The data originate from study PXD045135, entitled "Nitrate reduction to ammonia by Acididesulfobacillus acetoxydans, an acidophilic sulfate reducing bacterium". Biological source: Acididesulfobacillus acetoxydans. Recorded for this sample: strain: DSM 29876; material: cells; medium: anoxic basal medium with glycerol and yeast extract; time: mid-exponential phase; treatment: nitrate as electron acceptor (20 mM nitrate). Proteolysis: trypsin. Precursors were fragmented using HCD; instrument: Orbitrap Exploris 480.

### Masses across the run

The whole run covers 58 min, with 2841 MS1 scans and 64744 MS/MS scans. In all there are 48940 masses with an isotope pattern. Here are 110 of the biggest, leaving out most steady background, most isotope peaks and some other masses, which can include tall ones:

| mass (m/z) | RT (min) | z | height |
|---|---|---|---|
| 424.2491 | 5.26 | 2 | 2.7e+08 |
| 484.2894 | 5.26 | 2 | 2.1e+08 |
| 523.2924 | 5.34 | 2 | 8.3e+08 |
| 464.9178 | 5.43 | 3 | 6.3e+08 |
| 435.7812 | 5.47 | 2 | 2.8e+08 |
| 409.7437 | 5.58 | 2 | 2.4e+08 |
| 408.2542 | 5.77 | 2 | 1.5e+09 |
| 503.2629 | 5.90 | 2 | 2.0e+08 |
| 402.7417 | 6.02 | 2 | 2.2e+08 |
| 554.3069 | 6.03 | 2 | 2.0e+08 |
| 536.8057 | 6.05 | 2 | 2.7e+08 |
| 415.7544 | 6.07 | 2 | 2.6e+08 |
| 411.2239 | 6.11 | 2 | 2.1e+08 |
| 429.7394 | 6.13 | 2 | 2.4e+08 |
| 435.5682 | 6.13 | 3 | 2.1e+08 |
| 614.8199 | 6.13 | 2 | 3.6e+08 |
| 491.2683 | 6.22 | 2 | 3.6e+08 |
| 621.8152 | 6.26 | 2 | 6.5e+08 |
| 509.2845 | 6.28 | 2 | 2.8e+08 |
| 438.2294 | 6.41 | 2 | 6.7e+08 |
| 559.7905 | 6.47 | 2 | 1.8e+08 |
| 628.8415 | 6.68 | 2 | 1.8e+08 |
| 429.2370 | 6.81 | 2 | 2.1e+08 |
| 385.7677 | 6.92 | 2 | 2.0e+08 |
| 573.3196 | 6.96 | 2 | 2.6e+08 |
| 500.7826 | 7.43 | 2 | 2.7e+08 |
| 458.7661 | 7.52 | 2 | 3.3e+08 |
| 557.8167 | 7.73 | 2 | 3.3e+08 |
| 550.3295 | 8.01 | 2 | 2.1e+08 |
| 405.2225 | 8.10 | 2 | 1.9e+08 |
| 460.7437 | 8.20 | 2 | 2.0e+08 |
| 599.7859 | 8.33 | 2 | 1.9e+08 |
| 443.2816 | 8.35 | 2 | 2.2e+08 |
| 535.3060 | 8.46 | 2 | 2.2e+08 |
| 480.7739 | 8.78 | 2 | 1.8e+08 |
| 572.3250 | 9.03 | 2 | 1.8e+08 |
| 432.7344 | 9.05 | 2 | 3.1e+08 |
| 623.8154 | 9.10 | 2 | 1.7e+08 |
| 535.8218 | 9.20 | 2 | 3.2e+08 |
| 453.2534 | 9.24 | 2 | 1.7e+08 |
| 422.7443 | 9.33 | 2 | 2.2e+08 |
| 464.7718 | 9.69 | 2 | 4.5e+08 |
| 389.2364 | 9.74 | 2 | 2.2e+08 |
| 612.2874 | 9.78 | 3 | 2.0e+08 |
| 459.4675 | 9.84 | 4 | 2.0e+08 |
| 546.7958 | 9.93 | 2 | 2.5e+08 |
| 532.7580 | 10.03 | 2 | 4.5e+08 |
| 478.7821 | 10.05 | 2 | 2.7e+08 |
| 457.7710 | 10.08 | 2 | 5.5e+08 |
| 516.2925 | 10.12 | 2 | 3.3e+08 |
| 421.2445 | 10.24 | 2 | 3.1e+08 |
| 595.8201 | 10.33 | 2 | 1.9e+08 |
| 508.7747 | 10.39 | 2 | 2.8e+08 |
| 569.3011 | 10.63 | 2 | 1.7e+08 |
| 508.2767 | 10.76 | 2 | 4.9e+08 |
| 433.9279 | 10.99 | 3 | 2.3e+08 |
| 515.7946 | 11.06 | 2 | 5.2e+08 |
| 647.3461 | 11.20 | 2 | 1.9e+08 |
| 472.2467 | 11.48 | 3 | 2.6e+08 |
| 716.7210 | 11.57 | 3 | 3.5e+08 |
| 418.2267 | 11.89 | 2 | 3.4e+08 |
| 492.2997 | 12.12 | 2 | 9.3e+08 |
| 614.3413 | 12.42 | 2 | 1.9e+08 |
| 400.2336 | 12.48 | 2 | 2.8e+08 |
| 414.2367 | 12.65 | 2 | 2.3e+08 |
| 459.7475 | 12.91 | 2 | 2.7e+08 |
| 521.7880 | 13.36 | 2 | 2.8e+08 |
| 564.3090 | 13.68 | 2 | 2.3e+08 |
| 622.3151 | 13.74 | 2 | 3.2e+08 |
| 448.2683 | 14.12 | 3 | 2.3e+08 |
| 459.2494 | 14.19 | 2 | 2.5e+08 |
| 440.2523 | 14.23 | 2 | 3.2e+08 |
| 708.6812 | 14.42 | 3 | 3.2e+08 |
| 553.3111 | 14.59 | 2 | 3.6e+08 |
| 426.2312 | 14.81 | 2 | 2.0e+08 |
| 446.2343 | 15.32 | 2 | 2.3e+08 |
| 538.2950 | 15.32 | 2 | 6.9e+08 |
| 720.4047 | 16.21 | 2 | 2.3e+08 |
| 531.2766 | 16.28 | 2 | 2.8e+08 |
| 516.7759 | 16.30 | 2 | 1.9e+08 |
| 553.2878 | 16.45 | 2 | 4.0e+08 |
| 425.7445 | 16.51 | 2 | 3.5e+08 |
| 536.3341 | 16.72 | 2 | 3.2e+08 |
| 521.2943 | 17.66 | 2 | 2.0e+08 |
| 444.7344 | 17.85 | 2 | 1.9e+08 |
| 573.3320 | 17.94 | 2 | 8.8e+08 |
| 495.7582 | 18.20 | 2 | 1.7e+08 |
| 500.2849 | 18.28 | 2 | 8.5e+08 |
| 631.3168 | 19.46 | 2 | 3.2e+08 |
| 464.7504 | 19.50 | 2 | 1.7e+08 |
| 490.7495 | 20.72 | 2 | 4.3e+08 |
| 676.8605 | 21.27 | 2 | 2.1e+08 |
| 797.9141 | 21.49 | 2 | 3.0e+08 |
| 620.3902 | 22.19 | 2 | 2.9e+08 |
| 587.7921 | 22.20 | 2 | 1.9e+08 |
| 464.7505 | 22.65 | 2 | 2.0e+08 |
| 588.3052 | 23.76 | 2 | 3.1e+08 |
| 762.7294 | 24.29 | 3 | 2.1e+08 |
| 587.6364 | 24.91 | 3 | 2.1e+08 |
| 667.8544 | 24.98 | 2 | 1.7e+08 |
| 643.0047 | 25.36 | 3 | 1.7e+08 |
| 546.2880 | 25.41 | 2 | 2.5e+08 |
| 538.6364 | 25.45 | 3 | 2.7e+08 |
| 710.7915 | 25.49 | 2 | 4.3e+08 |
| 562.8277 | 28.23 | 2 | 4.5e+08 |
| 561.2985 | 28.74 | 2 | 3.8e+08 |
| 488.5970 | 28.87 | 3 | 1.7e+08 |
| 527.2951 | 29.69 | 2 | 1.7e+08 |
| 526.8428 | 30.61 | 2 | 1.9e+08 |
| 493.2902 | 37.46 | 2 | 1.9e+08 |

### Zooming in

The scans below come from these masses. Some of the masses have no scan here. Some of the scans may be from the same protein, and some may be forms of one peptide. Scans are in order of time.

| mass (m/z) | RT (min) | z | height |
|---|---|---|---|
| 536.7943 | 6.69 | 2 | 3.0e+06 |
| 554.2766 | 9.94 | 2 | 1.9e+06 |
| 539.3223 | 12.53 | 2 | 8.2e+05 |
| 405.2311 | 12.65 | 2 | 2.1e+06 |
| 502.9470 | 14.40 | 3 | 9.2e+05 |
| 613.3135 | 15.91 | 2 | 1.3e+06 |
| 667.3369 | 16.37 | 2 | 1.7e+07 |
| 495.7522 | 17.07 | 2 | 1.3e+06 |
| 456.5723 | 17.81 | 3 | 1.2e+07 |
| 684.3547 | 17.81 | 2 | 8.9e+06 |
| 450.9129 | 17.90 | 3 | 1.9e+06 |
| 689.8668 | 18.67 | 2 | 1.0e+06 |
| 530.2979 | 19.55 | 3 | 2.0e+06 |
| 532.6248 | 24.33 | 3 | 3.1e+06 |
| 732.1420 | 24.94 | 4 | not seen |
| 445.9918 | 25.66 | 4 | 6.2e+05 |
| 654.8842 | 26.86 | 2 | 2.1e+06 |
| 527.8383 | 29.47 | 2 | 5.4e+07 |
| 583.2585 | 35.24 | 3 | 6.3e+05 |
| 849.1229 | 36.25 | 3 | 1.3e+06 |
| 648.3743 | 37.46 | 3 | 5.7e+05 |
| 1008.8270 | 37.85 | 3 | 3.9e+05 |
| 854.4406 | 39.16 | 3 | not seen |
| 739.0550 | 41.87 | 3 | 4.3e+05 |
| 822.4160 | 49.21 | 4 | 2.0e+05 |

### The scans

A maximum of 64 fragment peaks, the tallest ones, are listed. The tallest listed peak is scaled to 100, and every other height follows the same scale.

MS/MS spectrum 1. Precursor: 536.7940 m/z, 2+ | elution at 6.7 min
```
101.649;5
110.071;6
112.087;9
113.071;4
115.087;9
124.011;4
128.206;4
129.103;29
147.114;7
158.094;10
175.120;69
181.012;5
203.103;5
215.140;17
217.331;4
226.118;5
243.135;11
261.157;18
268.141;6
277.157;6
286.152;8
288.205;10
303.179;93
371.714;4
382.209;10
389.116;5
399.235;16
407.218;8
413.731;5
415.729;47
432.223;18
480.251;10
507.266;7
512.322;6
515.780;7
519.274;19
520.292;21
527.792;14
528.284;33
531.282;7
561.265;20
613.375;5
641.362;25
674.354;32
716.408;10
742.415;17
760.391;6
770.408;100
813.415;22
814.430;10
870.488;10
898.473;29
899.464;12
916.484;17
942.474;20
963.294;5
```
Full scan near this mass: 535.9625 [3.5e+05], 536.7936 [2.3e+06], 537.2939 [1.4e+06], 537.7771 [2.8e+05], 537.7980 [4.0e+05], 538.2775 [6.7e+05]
Suggested sequence: LERIEEQR
Conf.: strong, 95%
Peak labels: 175.120 y1; 303.179 y2; 432.223 y3; 561.265 y4; 674.354 y5; 415.729 y6++; 480.251 y7++; 243.135 b2; 399.235 b3; 512.322 b4; 641.362 b5; 770.408 b6; 898.473 b7; 158.094 y1-NH3; 286.152 y2-NH3; 407.218 y6-NH3++; 942.474 y7-NH3; 382.209 b3-NH3; 215.140 a2; 742.415 a6; 527.792 precursor-H2O++; 528.284 precursor-NH3++; 112.087 Imm-R-NH3

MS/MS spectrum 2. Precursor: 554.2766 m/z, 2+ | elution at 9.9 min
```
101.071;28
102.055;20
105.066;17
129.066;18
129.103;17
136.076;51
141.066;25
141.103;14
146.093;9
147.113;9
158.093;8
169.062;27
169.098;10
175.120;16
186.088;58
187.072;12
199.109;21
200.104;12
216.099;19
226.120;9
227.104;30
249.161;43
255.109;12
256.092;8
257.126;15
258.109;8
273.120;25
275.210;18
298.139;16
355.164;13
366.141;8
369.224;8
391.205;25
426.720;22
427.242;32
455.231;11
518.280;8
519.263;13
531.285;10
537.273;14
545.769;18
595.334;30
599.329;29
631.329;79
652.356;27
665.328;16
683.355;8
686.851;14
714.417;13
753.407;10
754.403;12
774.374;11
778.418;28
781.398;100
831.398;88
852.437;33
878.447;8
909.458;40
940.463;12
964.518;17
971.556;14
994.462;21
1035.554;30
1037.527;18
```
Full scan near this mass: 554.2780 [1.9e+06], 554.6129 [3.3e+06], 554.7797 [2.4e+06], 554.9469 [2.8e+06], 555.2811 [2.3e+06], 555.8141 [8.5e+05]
Suggested sequence: LYGNEQVER
Conf.: very strong, 99%
Peak labels: 175.120 y1; 531.285 y4; 774.374 y6; 831.398 y7; 994.462 y8; 158.093 y1-NH3; 249.161 a2; 545.769 precursor-NH3++; 101.071 Imm-Q; 102.055 Imm-E; 136.076 Imm-Y
Apparently also in the isolation window: ANSQPEASVLQM[+15.9949]DKK (3+), giving 147.113 y1; 186.088 b2; 273.120 b3; 275.210 y2; 537.273 y4; 665.328 y5; 778.418 y6; 964.518 y8; 1035.554 y9

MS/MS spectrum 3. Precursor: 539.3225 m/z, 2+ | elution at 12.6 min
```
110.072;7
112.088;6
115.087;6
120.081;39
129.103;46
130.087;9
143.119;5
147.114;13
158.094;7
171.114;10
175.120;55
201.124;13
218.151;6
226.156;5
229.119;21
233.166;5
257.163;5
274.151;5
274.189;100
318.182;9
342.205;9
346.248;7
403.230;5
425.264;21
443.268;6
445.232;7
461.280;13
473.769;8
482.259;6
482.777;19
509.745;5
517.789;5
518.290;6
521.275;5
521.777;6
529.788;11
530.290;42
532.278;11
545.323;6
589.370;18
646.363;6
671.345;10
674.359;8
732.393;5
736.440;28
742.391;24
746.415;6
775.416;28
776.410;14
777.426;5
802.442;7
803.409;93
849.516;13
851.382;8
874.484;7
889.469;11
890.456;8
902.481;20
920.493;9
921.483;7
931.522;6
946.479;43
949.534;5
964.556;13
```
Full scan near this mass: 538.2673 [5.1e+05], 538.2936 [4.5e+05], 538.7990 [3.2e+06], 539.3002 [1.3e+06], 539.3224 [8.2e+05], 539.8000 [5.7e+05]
Suggested sequence: LDLFKDKAK
Conf.: very strong, 99%
Peak labels: 147.114 y1; 218.151 y2; 346.248 y3; 461.280 y4; 589.370 y5; 736.440 y6; 849.516 y7; 425.264 y7++; 964.556 y8; 482.777 y8++; 229.119 b2; 342.205 b3; 732.393 b6; 931.522 b8; 129.103 y1-H2O; 130.087 y1-NH3; 443.268 y4-H2O; 473.769 y8-H2O++; 201.124 a2; 120.081 Imm-F

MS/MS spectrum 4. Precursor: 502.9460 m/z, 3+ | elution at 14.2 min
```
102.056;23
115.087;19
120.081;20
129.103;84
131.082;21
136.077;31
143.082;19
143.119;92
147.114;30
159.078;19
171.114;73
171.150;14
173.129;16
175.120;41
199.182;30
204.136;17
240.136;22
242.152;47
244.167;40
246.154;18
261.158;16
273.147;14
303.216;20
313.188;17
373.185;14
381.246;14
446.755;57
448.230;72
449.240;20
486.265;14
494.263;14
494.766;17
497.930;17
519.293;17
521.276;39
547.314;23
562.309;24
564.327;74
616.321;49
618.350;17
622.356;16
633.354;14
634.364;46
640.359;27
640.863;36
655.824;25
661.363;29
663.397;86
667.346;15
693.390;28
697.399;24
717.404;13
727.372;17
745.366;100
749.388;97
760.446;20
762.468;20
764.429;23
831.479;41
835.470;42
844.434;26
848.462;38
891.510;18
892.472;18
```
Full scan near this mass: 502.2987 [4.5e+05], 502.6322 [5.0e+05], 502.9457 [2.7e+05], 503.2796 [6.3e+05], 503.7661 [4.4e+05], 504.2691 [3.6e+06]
Suggested sequence: RQYPAEVVNFRK
Conf.: very strong, 99%
Peak labels: 147.114 y1; 303.216 y2; 564.327 y4; 663.397 y5; 762.468 y6; 891.510 y7; 448.230 b3; 273.147 b4++; 616.321 b5; 745.366 b6; 373.185 b6++; 844.434 b7; 129.103 y1-H2O; 667.346 y11-NH3++; 102.056 Imm-E; 120.081 Imm-F; 136.077 Imm-Y
Apparently also in the isolation window: AVAAAGYKVVG (2+), giving 171.114 b2; 242.152 b3; 313.188 b4; 622.356 y6; 764.429 y8; 831.479 b9; 835.470 y9

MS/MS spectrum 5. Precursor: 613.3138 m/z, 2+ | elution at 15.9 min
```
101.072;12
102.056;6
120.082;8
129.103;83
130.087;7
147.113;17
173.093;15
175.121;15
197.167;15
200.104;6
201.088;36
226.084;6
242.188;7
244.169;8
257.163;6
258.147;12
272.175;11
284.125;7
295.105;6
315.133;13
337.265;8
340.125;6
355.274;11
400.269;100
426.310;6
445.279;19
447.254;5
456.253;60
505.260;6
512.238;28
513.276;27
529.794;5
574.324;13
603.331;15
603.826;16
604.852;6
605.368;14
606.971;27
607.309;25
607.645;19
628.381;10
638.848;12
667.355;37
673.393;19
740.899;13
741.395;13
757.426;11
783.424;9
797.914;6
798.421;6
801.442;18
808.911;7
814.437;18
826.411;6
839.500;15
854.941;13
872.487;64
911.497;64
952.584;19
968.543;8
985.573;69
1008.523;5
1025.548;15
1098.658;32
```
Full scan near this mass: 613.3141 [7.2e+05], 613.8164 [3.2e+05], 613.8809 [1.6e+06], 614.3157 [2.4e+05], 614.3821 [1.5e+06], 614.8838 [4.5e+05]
Suggested sequence: AENPGEIDPRK
Conf.: very strong, 99%
Peak labels: 147.113 y1; 400.269 y3; 628.381 y5; 757.426 y6; 814.437 y7; 911.497 y8; 456.253 y8++; 1025.548 y9; 513.276 y9++; 201.088 b2; 315.133 b3; 129.103 y1-H2O; 130.087 y1-NH3; 447.254 y8-H2O++; 1008.523 y9-NH3; 173.093 a2; 284.125 internal PGE; 512.238 internal PGEID; 102.056 Imm-E

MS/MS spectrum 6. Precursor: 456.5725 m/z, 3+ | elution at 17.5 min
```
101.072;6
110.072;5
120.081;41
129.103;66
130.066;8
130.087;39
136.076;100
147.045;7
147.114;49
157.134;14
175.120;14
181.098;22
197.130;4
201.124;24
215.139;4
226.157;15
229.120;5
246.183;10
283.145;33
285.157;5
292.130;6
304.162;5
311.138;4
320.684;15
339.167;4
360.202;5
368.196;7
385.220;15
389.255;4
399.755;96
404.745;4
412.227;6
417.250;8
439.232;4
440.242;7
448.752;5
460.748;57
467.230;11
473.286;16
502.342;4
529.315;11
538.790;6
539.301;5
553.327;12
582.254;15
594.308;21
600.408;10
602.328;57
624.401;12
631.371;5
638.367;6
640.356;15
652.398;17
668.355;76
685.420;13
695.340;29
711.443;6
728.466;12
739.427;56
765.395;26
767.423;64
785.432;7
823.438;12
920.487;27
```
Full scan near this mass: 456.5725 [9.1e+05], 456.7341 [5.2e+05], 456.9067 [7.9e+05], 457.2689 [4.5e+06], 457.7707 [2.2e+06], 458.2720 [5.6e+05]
Suggested sequence: YQGVPKLDYER
Conf.: very strong, 99%
Peak labels: 175.120 y1; 304.162 y2; 467.230 y3; 582.254 y4; 695.340 y5; 823.438 y6; 412.227 y6++; 920.487 y7; 460.748 y7++; 538.790 y9++; 292.130 b2; 339.167 y5-H2O++; 594.308 y10-NH3++; 385.220 b7-NH3++; 285.157 internal QGV; 101.072 Imm-Q; 136.076 Imm-Y
Apparently also in the isolation window: DIRPWVK (2+), giving 147.114 y1; 229.120 b2; 246.183 y2; 529.315 y4; 668.355 b5; 685.420 y5; 767.423 b6

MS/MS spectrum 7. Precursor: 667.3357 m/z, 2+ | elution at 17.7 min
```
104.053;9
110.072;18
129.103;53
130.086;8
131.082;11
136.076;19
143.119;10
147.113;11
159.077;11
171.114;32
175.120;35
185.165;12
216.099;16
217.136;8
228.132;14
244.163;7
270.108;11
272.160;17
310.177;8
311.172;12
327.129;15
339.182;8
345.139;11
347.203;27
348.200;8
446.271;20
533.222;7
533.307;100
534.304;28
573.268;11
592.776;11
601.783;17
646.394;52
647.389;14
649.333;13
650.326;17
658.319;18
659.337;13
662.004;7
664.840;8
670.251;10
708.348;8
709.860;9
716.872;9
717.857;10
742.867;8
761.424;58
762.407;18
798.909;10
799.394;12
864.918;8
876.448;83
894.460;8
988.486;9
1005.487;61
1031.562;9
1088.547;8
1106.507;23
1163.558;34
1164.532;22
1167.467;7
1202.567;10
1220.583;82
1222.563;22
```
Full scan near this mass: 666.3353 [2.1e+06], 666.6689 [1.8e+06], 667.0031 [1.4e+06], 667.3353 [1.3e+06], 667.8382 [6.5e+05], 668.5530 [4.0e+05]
Suggested sequence: IGGTEDDISVTAR
Conf.: very strong, 99%
Peak labels: 175.120 y1; 347.203 y3; 446.271 y4; 533.307 y5; 646.394 y6; 761.424 y7; 876.448 y8; 1005.487 y9; 1163.558 y11; 1220.583 y12; 171.114 b2; 228.132 b3; 1202.567 y12-H2O; 601.783 y12-H2O++; 311.172 b4-H2O; 143.119 a2; 131.082 internal GT-CO; 159.077 internal GT; 216.099 internal GGT; 272.160 internal VTA; 345.139 internal GGTE

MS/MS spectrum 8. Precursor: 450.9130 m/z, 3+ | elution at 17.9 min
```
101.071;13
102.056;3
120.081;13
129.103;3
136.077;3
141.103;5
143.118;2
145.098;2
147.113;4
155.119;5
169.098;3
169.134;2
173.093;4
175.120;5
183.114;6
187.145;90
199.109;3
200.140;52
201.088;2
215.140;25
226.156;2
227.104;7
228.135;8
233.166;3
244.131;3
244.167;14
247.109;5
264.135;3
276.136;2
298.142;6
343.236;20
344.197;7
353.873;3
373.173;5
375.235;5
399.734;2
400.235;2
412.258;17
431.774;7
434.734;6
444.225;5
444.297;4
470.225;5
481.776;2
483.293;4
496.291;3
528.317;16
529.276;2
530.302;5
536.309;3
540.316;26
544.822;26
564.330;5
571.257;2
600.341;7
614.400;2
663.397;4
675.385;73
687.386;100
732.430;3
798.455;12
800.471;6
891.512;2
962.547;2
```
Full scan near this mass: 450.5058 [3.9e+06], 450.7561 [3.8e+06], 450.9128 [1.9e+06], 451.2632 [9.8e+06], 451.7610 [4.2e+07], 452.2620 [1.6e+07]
Compared with scan 4, this peptide measures about 156.10 Da lighter. Shared peaks include that scan's y1, y4, y5 and y7.
Suggested sequence: QYPAEVVNFRK
Conf.: strong, 90%
Peak labels: 147.113 y1; 564.330 y4; 663.397 y5; 891.512 y7; 962.547 y8; 481.776 y8++; 530.302 y9++; 353.873 y9+++; 129.103 y1-H2O; 571.257 b5-H2O; 101.071 a1; 264.135 a2; 102.056 Imm-E; 120.081 Imm-F; 136.077 Imm-Y

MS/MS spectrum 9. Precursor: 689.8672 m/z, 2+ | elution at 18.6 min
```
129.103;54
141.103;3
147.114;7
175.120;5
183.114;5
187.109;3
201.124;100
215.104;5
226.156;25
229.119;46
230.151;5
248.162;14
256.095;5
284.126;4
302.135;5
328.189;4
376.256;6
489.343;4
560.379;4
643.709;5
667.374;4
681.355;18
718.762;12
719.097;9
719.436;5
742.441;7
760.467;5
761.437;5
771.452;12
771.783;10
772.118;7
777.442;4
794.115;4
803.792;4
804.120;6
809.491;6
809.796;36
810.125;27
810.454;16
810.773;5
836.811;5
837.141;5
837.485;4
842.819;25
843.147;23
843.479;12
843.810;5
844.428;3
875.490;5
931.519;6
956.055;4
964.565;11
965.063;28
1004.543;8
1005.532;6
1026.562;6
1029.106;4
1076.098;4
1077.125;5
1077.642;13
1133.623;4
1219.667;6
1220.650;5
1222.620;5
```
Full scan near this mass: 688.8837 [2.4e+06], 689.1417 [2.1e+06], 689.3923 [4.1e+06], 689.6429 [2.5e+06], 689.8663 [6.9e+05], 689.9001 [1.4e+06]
Suggested sequence: RQYPAEVVNFR
Conf.: strong, 90%
Peak labels: 175.120 y1; 1222.620 y10; 844.428 b7; 681.355 precursor-NH3++

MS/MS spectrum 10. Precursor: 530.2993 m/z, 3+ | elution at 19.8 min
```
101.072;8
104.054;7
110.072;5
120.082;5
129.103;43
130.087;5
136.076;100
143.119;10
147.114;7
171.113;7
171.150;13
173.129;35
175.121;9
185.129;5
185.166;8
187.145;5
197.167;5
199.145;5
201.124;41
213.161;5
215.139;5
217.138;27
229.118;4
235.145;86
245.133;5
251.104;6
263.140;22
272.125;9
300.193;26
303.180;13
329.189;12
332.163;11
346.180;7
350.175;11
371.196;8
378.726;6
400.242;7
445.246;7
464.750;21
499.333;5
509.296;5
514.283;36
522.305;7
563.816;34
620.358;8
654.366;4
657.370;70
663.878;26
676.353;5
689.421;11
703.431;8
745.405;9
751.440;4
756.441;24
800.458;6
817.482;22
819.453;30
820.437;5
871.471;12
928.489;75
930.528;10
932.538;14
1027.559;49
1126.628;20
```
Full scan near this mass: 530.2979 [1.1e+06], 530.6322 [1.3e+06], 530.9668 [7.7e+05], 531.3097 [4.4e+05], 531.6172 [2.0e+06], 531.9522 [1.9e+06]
Suggested sequence: VYSIVVGDVPKEQR
Conf.: very strong, 99%
Peak labels: 175.121 y1; 303.180 y2; 657.370 y5; 329.189 y5++; 756.441 y6; 378.726 y6++; 871.471 y7; 928.489 y8; 464.750 y8++; 1027.559 y9; 514.283 y9++; 1126.628 y10; 563.816 y10++; 620.358 y11++; 663.878 y12++; 745.405 y13++; 263.140 b2; 350.175 b3; 245.133 b2-H2O; 332.163 b3-H2O; 445.246 b4-H2O; 235.145 a2; 171.150 internal VV-CO; 173.129 internal SI-CO; 185.166 internal IV-CO; 199.145 internal VV; 201.124 internal SI; 213.161 internal IV; 251.104 internal YS; 272.125 internal VGD; 300.193 internal SIV; 371.196 internal VVGD; 101.072 Imm-Q; 136.076 Imm-Y

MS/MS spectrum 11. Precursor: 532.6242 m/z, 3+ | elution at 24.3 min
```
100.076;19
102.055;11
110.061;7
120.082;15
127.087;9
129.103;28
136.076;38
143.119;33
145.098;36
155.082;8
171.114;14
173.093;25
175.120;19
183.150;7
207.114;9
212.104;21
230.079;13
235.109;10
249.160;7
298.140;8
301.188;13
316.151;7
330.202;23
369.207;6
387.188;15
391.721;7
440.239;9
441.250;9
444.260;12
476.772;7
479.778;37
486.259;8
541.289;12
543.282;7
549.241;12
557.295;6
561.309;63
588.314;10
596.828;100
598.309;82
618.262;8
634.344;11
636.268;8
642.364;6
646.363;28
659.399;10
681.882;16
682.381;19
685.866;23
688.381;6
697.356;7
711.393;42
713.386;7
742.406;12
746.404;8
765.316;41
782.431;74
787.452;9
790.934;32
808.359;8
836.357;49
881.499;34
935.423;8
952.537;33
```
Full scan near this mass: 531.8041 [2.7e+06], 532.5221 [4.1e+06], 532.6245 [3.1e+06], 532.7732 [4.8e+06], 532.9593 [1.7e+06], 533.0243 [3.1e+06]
Suggested sequence: ATGVDSLAVAIGTAHGR
Conf.: very strong, 99%
Peak labels: 175.120 y1; 440.239 y4; 541.289 y5; 598.309 y6; 711.393 y7; 782.431 y8; 391.721 y8++; 881.499 y9; 441.250 y9++; 952.537 y10; 476.772 y10++; 634.344 y13++; 173.093 b2; 155.082 b2-H2O; 212.104 b3-H2O; 697.356 b8-H2O; 145.098 a2; 298.140 internal DSL-H2O; 316.151 internal DSL; 387.188 internal DSLA
Apparently also in the isolation window: DRNYSEAVAYAIDKEARR (4+), giving 549.241 b4; 659.399 y5; 765.316 b6; 836.357 b7; 935.423 b8

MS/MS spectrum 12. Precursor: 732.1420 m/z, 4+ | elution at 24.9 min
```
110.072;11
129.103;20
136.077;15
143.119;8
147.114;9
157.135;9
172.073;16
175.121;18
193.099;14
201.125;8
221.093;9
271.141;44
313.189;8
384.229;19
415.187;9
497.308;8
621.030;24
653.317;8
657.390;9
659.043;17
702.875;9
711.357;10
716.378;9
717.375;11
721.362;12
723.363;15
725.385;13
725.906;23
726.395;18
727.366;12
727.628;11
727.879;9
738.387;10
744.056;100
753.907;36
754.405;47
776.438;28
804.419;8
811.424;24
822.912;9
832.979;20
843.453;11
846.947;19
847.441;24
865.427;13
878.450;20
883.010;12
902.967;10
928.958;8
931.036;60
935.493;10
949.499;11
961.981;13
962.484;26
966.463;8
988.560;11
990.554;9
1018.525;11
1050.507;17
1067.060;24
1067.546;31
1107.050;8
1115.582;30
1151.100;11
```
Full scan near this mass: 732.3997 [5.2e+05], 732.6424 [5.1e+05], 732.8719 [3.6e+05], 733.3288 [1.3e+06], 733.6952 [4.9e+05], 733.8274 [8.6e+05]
Suggested sequence: NGVLIQAPPLTEADGPEAGRPAGKWPQR
Conf.: very strong, 99%
Peak labels: 175.121 y1; 725.385 y13++; 753.907 y14++; 811.424 y15++; 846.947 y16++; 961.981 y18++; 1018.525 y19++; 1067.060 y20++; 1115.582 y21++; 744.056 y21+++; 1151.100 y22++; 172.073 b2; 271.141 b3; 384.229 b4; 497.308 b5; 754.405 y6-NH3; 716.378 y13-H2O++; 1107.050 y21-NH3++; 776.438 b8-NH3; 727.628 precursor-H2O++++; 727.879 precursor-NH3++++; 313.189 internal IQA; 962.484 y18++ isotope

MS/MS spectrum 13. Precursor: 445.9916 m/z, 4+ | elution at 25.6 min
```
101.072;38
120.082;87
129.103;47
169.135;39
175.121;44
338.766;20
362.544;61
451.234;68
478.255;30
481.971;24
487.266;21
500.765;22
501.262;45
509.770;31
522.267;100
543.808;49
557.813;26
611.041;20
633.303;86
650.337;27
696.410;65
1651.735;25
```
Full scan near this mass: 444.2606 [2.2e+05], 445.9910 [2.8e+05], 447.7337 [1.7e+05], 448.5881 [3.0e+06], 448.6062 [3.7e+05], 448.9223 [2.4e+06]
Suggested sequence: QLRDEKTFIQAFER
Conf.: strong, 90%
Peak labels: 175.121 y1; 451.234 y3; 522.267 y4; 650.337 y5; 509.770 b8++; 633.303 y5-NH3; 500.765 b8-H2O++; 501.262 b8-NH3++; 557.813 b9-NH3++; 101.072 a1; 120.082 Imm-F

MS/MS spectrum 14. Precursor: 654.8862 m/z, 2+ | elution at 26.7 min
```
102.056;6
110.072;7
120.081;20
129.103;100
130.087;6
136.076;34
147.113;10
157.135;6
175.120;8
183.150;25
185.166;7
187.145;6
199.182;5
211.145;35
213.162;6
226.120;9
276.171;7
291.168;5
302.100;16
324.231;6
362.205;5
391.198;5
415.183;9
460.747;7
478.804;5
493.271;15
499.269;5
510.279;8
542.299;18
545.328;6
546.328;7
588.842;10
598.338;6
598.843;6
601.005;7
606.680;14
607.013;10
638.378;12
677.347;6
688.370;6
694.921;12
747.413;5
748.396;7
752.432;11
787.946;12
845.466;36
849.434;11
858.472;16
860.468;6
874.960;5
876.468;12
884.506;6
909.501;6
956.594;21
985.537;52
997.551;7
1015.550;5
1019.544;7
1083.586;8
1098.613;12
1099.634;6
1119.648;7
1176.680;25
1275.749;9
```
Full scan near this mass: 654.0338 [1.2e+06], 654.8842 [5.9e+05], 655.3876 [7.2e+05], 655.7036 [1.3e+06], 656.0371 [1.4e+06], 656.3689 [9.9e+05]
Suggested sequence: LPLPDNIALTNK
Conf.: very strong, 99%
Peak labels: 147.113 y1; 362.205 y3; 546.328 y5; 985.537 y9; 493.271 y9++; 1098.613 y10; 598.338 y11++; 211.145 b2; 324.231 b3; 129.103 y1-H2O; 130.087 y1-NH3; 183.150 a2; 598.843 y11++ isotope
Apparently also in the isolation window: FKDADLVGYPLRVTVGSK (3+), giving 276.171 b2; 291.168 y3; 391.198 b3; 956.594 y9; 1176.680 y11; 1275.749 y12

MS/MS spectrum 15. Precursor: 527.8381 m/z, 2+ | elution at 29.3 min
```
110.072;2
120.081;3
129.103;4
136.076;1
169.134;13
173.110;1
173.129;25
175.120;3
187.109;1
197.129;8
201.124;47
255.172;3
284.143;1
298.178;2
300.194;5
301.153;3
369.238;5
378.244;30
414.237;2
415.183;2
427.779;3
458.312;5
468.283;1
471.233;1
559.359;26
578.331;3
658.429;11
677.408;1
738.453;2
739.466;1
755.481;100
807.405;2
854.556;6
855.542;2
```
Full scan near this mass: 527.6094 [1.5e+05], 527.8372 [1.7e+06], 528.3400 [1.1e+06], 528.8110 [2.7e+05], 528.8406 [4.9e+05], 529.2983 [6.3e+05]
Suggested sequence: SLVPVTGLLR
Conf.: very strong, 99%
Peak labels: 175.120 y1; 458.312 y4; 559.359 y5; 658.429 y6; 755.481 y7; 378.244 y7++; 854.556 y8; 427.779 y8++; 201.124 b2; 300.194 b3; 738.453 y7-NH3; 369.238 y7-H2O++; 173.129 a2; 169.134 internal VP-CO; 197.129 internal VP; 298.178 internal PVT; 468.283 internal PVTGL

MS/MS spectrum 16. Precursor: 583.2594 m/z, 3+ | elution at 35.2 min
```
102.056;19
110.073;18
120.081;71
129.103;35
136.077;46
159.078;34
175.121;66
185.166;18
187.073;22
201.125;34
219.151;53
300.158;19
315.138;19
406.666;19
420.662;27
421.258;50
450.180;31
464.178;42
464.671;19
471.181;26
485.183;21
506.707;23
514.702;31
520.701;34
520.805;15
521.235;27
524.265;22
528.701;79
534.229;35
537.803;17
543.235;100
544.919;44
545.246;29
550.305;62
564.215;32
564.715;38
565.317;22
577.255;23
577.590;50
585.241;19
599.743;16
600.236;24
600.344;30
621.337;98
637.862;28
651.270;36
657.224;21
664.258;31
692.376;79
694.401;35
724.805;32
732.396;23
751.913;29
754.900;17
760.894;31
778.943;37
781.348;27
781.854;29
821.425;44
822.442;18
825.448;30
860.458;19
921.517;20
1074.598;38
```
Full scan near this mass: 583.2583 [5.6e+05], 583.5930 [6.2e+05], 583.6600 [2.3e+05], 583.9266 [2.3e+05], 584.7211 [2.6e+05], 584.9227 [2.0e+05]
Suggested sequence: DALFTDPEEAAEFVR plus a potassium ion in place of a proton (+37.956 Da), site not determined
Conf.: strong, 90%
Peak labels: 175.121 y1; 421.258 y3; 550.305 y4; 621.337 y5; 692.376 y6; 821.425 y7; 524.265 y9++; 651.270 y11++; 724.805 y12++; 781.348 y13++; 544.919 y14+++; 187.073 b2; 300.158 b3; 159.078 a2; 577.255 precursor-H2O+++; 577.590 precursor-NH3+++; 102.056 Imm-E; 120.081 Imm-F; 781.854 y13++ isotope

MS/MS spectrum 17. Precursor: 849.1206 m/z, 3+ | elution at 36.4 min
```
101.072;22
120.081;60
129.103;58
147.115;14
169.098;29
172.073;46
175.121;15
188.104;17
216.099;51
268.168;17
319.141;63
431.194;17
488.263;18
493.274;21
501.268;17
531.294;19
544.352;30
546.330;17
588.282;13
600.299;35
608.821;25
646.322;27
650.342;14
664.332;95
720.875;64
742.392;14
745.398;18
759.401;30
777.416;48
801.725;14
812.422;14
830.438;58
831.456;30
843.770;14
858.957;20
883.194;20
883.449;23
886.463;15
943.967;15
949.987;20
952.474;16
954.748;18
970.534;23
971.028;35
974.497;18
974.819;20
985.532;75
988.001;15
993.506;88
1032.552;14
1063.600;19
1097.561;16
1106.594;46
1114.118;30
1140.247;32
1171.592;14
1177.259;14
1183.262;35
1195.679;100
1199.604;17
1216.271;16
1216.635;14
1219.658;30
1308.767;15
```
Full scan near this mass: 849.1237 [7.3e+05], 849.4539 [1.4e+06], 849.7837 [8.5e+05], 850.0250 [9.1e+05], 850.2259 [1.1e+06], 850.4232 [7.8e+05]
Relative to scan 14, the neutral mass is about 1236.58 Da heavier. The peaks in common include scan 14's y1, y5, y9 and y9++.
Suggested sequence: NGFTSVMIDGSKLPLPDNIALTNK
Conf.: strong, 90%
Peak labels: 147.115 y1; 546.330 y5; 985.532 y9; 493.274 y9++; 1195.679 y11; 1308.767 y12; 970.534 y18++; 1063.600 y20++; 1114.118 y21++; 172.073 b2; 319.141 b3; 943.967 b18++; 129.103 y1-H2O; 588.282 b6-H2O; 120.081 Imm-F; 971.028 y18++ isotope
Apparently also in the isolation window: HRTAFAGATTGQQLLYALDEQVR (3+), giving 175.121 y1; 531.294 y4; 646.322 y5; 759.401 y6; 812.422 b8; 993.506 y8; 1106.594 y9; 1199.604 b12

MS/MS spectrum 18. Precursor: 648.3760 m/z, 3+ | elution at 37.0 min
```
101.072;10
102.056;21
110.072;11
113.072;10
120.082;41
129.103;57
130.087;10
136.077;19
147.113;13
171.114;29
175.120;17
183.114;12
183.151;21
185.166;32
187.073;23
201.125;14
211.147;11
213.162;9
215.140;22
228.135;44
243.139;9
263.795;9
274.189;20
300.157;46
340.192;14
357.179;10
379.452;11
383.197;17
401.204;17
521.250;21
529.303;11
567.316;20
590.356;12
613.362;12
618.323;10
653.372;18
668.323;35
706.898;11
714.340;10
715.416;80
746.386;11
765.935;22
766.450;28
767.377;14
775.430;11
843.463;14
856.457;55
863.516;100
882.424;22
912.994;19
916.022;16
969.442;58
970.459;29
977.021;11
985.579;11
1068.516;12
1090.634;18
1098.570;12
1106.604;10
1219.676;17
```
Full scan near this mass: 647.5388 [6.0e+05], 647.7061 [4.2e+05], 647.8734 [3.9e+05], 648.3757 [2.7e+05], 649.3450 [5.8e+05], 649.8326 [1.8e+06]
Suggested sequence: IGELTPLENLPLHIEVR
Conf.: very strong, 99%
Peak labels: 175.120 y1; 274.189 y2; 653.372 y5; 766.450 y6; 863.516 y7; 1090.634 y9; 1219.676 y10; 715.416 y12++; 765.935 y13++; 171.114 b2; 300.157 b3; 706.898 y12-NH3++; 357.179 internal LEN; 401.204 internal GELT; 567.316 internal PLENL; 102.056 Imm-E; 110.072 Imm-H

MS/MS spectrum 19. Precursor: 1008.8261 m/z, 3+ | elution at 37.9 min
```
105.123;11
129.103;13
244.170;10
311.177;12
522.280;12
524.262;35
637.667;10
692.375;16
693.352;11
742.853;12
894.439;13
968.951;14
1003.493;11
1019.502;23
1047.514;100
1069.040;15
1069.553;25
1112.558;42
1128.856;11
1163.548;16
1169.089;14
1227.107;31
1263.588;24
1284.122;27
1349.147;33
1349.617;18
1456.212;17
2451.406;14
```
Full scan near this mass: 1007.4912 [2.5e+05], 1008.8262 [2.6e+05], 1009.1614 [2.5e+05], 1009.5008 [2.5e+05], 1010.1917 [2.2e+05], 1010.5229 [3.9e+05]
Suggested sequence: IGGTEDDISVTARDALFTDPEEAAEFVR
Conf.: strong, 90%
Peak labels: 311.177 y5++; 692.375 y6; 1047.514 y9; 524.262 y9++; 1263.588 y11; 1019.502 y18++; 1069.040 y19++; 1112.558 y20++; 1169.089 y21++; 1284.122 y23++; 742.853 b15-NH3++

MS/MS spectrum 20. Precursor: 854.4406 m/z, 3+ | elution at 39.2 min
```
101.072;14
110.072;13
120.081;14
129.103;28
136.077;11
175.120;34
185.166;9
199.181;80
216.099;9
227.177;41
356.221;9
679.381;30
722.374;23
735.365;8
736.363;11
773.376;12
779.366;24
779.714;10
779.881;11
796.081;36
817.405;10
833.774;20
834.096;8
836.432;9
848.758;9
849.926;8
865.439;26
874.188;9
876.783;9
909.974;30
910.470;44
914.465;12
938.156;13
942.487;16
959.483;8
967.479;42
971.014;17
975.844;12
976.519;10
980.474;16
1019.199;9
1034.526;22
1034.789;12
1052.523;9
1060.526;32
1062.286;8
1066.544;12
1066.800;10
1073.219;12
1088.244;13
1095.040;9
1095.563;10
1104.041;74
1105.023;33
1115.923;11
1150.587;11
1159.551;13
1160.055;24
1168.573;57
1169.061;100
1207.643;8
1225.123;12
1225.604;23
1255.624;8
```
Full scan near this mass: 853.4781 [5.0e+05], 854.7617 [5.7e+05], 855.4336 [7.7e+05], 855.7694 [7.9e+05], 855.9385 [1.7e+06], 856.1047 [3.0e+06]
Suggested sequence: none found

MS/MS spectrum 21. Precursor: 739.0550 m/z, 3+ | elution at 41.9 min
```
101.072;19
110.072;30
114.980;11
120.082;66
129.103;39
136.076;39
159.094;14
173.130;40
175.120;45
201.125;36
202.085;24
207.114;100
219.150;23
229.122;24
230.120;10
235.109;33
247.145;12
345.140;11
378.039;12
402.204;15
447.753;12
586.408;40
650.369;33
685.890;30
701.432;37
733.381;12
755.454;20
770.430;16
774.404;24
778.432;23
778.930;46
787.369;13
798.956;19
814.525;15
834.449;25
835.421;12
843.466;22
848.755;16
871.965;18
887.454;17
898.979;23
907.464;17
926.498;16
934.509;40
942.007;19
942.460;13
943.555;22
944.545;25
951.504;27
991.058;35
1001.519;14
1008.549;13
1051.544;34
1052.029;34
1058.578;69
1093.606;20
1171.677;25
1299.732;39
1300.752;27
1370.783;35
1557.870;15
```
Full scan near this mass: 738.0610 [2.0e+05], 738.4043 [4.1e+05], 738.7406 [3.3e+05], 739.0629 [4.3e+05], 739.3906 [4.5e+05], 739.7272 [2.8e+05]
Suggested sequence: ISNSQEWAGAIDEIDGLIKR
Conf.: very strong, 99%
Peak labels: 175.120 y1; 586.408 y5; 701.432 y6; 814.525 y7; 943.555 y8; 1058.578 y9; 1171.677 y10; 1299.732 y12; 650.369 y12++; 1370.783 y13; 685.890 y13++; 778.930 y14++; 843.466 y15++; 907.464 y16++; 1051.544 y19++; 201.125 b2; 402.204 b4; 770.430 y14-NH3++; 834.449 y15-H2O++; 898.979 y16-NH3++; 942.007 y17-H2O++; 173.130 a2; 733.381 precursor-NH3+++; 202.085 internal SN; 229.122 internal ID; 345.140 internal SQE; 101.072 Imm-Q; 159.094 Imm-W

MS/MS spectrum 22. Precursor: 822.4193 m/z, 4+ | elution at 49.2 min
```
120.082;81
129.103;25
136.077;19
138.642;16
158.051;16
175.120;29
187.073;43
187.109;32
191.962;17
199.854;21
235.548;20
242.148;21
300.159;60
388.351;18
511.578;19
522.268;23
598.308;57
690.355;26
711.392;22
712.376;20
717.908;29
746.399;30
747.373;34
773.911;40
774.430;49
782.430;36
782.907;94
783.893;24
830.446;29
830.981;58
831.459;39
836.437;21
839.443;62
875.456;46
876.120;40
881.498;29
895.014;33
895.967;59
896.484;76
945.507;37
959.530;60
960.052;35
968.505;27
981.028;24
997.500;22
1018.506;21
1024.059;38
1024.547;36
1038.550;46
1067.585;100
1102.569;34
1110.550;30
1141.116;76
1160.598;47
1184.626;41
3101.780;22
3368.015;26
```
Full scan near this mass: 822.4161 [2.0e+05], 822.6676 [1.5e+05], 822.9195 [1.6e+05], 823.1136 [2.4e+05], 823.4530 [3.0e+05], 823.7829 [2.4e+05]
Relative to scan 11, this peptide measures about 1690.80 Da heavier. Shared peaks include scan 11's y1, y6, y7, y8 and y9.
Suggested sequence: DALFTDPEEAAEFVRATGVDSLAVAIGTAHGR
Conf.: strong, 90%
Peak labels: 175.120 y1; 598.308 y6; 711.392 y7; 782.430 y8; 881.498 y9; 875.456 y26+++; 187.073 b2; 300.159 b3; 120.082 Imm-F

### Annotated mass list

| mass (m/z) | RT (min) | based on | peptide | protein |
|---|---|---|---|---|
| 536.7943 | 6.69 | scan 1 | LERIEEQR | 4-hydroxy-tetrahydrodipicolinate reductase (A0A8S0WLU3) |
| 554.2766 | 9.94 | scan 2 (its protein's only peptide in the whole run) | LYGNEQVER | cysteine desulfurase (A0A8S0XX66) (rests on one peptide) |
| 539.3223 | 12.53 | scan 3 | LDLFKDKAK | ATP-grasp 4 super protein (A0A8S0X6B1) |
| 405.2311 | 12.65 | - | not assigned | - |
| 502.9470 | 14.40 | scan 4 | RQYPAEVVNFRK | ATP-grasp 4 super protein (A0A8S0X6B1) |
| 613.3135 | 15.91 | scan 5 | AENPGEIDPRK | D-tagatose-1,6-bisphosphate aldolase subunit GatY (A0A8S0WVP0) |
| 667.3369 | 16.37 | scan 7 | IGGTEDDISVTAR | D-tagatose-1,6-bisphosphate aldolase subunit GatY (A0A8S0WVP0) |
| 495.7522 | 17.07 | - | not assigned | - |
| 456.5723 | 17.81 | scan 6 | YQGVPKLDYER | D-tagatose-1,6-bisphosphate aldolase subunit GatY (A0A8S0WVP0) |
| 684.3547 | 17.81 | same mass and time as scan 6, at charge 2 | YQGVPKLDYER | D-tagatose-1,6-bisphosphate aldolase subunit GatY (A0A8S0WVP0) |
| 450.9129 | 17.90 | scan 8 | QYPAEVVNFRK | ATP-grasp 4 super protein (A0A8S0X6B1) |
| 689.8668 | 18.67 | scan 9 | RQYPAEVVNFR | ATP-grasp 4 super protein (A0A8S0X6B1) |
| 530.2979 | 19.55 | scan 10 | VYSIVVGDVPKEQR | ATP-grasp 4 super protein (A0A8S0X6B1) |
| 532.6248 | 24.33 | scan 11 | ATGVDSLAVAIGTAHGR | D-tagatose-1,6-bisphosphate aldolase subunit GatY (A0A8S0WVP0) |
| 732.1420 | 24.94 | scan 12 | NGVLIQAPPLTEADGPEAGRPAGKWPQR | 4-hydroxy-tetrahydrodipicolinate reductase (A0A8S0WLU3) |
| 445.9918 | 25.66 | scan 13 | QLRDEKTFIQAFER | ATP-grasp 4 super protein (A0A8S0X6B1) |
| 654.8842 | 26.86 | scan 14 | LPLPDNIALTNK | D-tagatose-1,6-bisphosphate aldolase subunit GatY (A0A8S0WVP0) |
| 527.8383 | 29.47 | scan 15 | SLVPVTGLLR | D-tagatose-1,6-bisphosphate aldolase subunit GatY (A0A8S0WVP0) |
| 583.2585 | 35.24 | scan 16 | DALFTDPEEAAEFVR with a potassium ion in place of a proton (+37.956 Da) (unlocalised) | D-tagatose-1,6-bisphosphate aldolase subunit GatY (A0A8S0WVP0) |
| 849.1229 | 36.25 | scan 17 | NGFTSVMIDGSKLPLPDNIALTNK | D-tagatose-1,6-bisphosphate aldolase subunit GatY (A0A8S0WVP0) |
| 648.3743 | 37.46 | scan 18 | IGELTPLENLPLHIEVR | ATP-grasp 4 super protein (A0A8S0X6B1) |
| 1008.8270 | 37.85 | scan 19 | IGGTEDDISVTARDALFTDPEEAAEFVR | D-tagatose-1,6-bisphosphate aldolase subunit GatY (A0A8S0WVP0) |
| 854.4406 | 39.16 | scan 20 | not assigned | - |
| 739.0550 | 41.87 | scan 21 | ISNSQEWAGAIDEIDGLIKR | ATP-grasp 4 super protein (A0A8S0X6B1) |
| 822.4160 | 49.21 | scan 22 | DALFTDPEEAAEFVRATGVDSLAVAIGTAHGR | D-tagatose-1,6-bisphosphate aldolase subunit GatY (A0A8S0WVP0) |

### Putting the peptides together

- Scans 1 and 12: 2 peptides of 4-hydroxy-tetrahydrodipicolinate reductase (DEACI_0846, A0A8S0WLU3). These scans cover residues 55-82 and 229-236 of its 361 residues.
- Scans 3, 4, 8, 9, 10, 13, 18 and 21: 8 peptides of ATP-grasp 4 super protein (DEACI_2861, A0A8S0X6B1). These scans cover residues 39-52, 82-90, 140-159, 162-173, 239-255 and 312-325 of its 395 residues.
- Scans 5, 6, 7, 11, 14, 15, 16, 17, 19 and 22: 10 peptides of D-tagatose-1,6-bisphosphate aldolase subunit GatY (DEACI_0378, A0A8S0WVP0). These scans cover residues 2-11, 96-119, 138-193 and 248-258 of its 291 residues.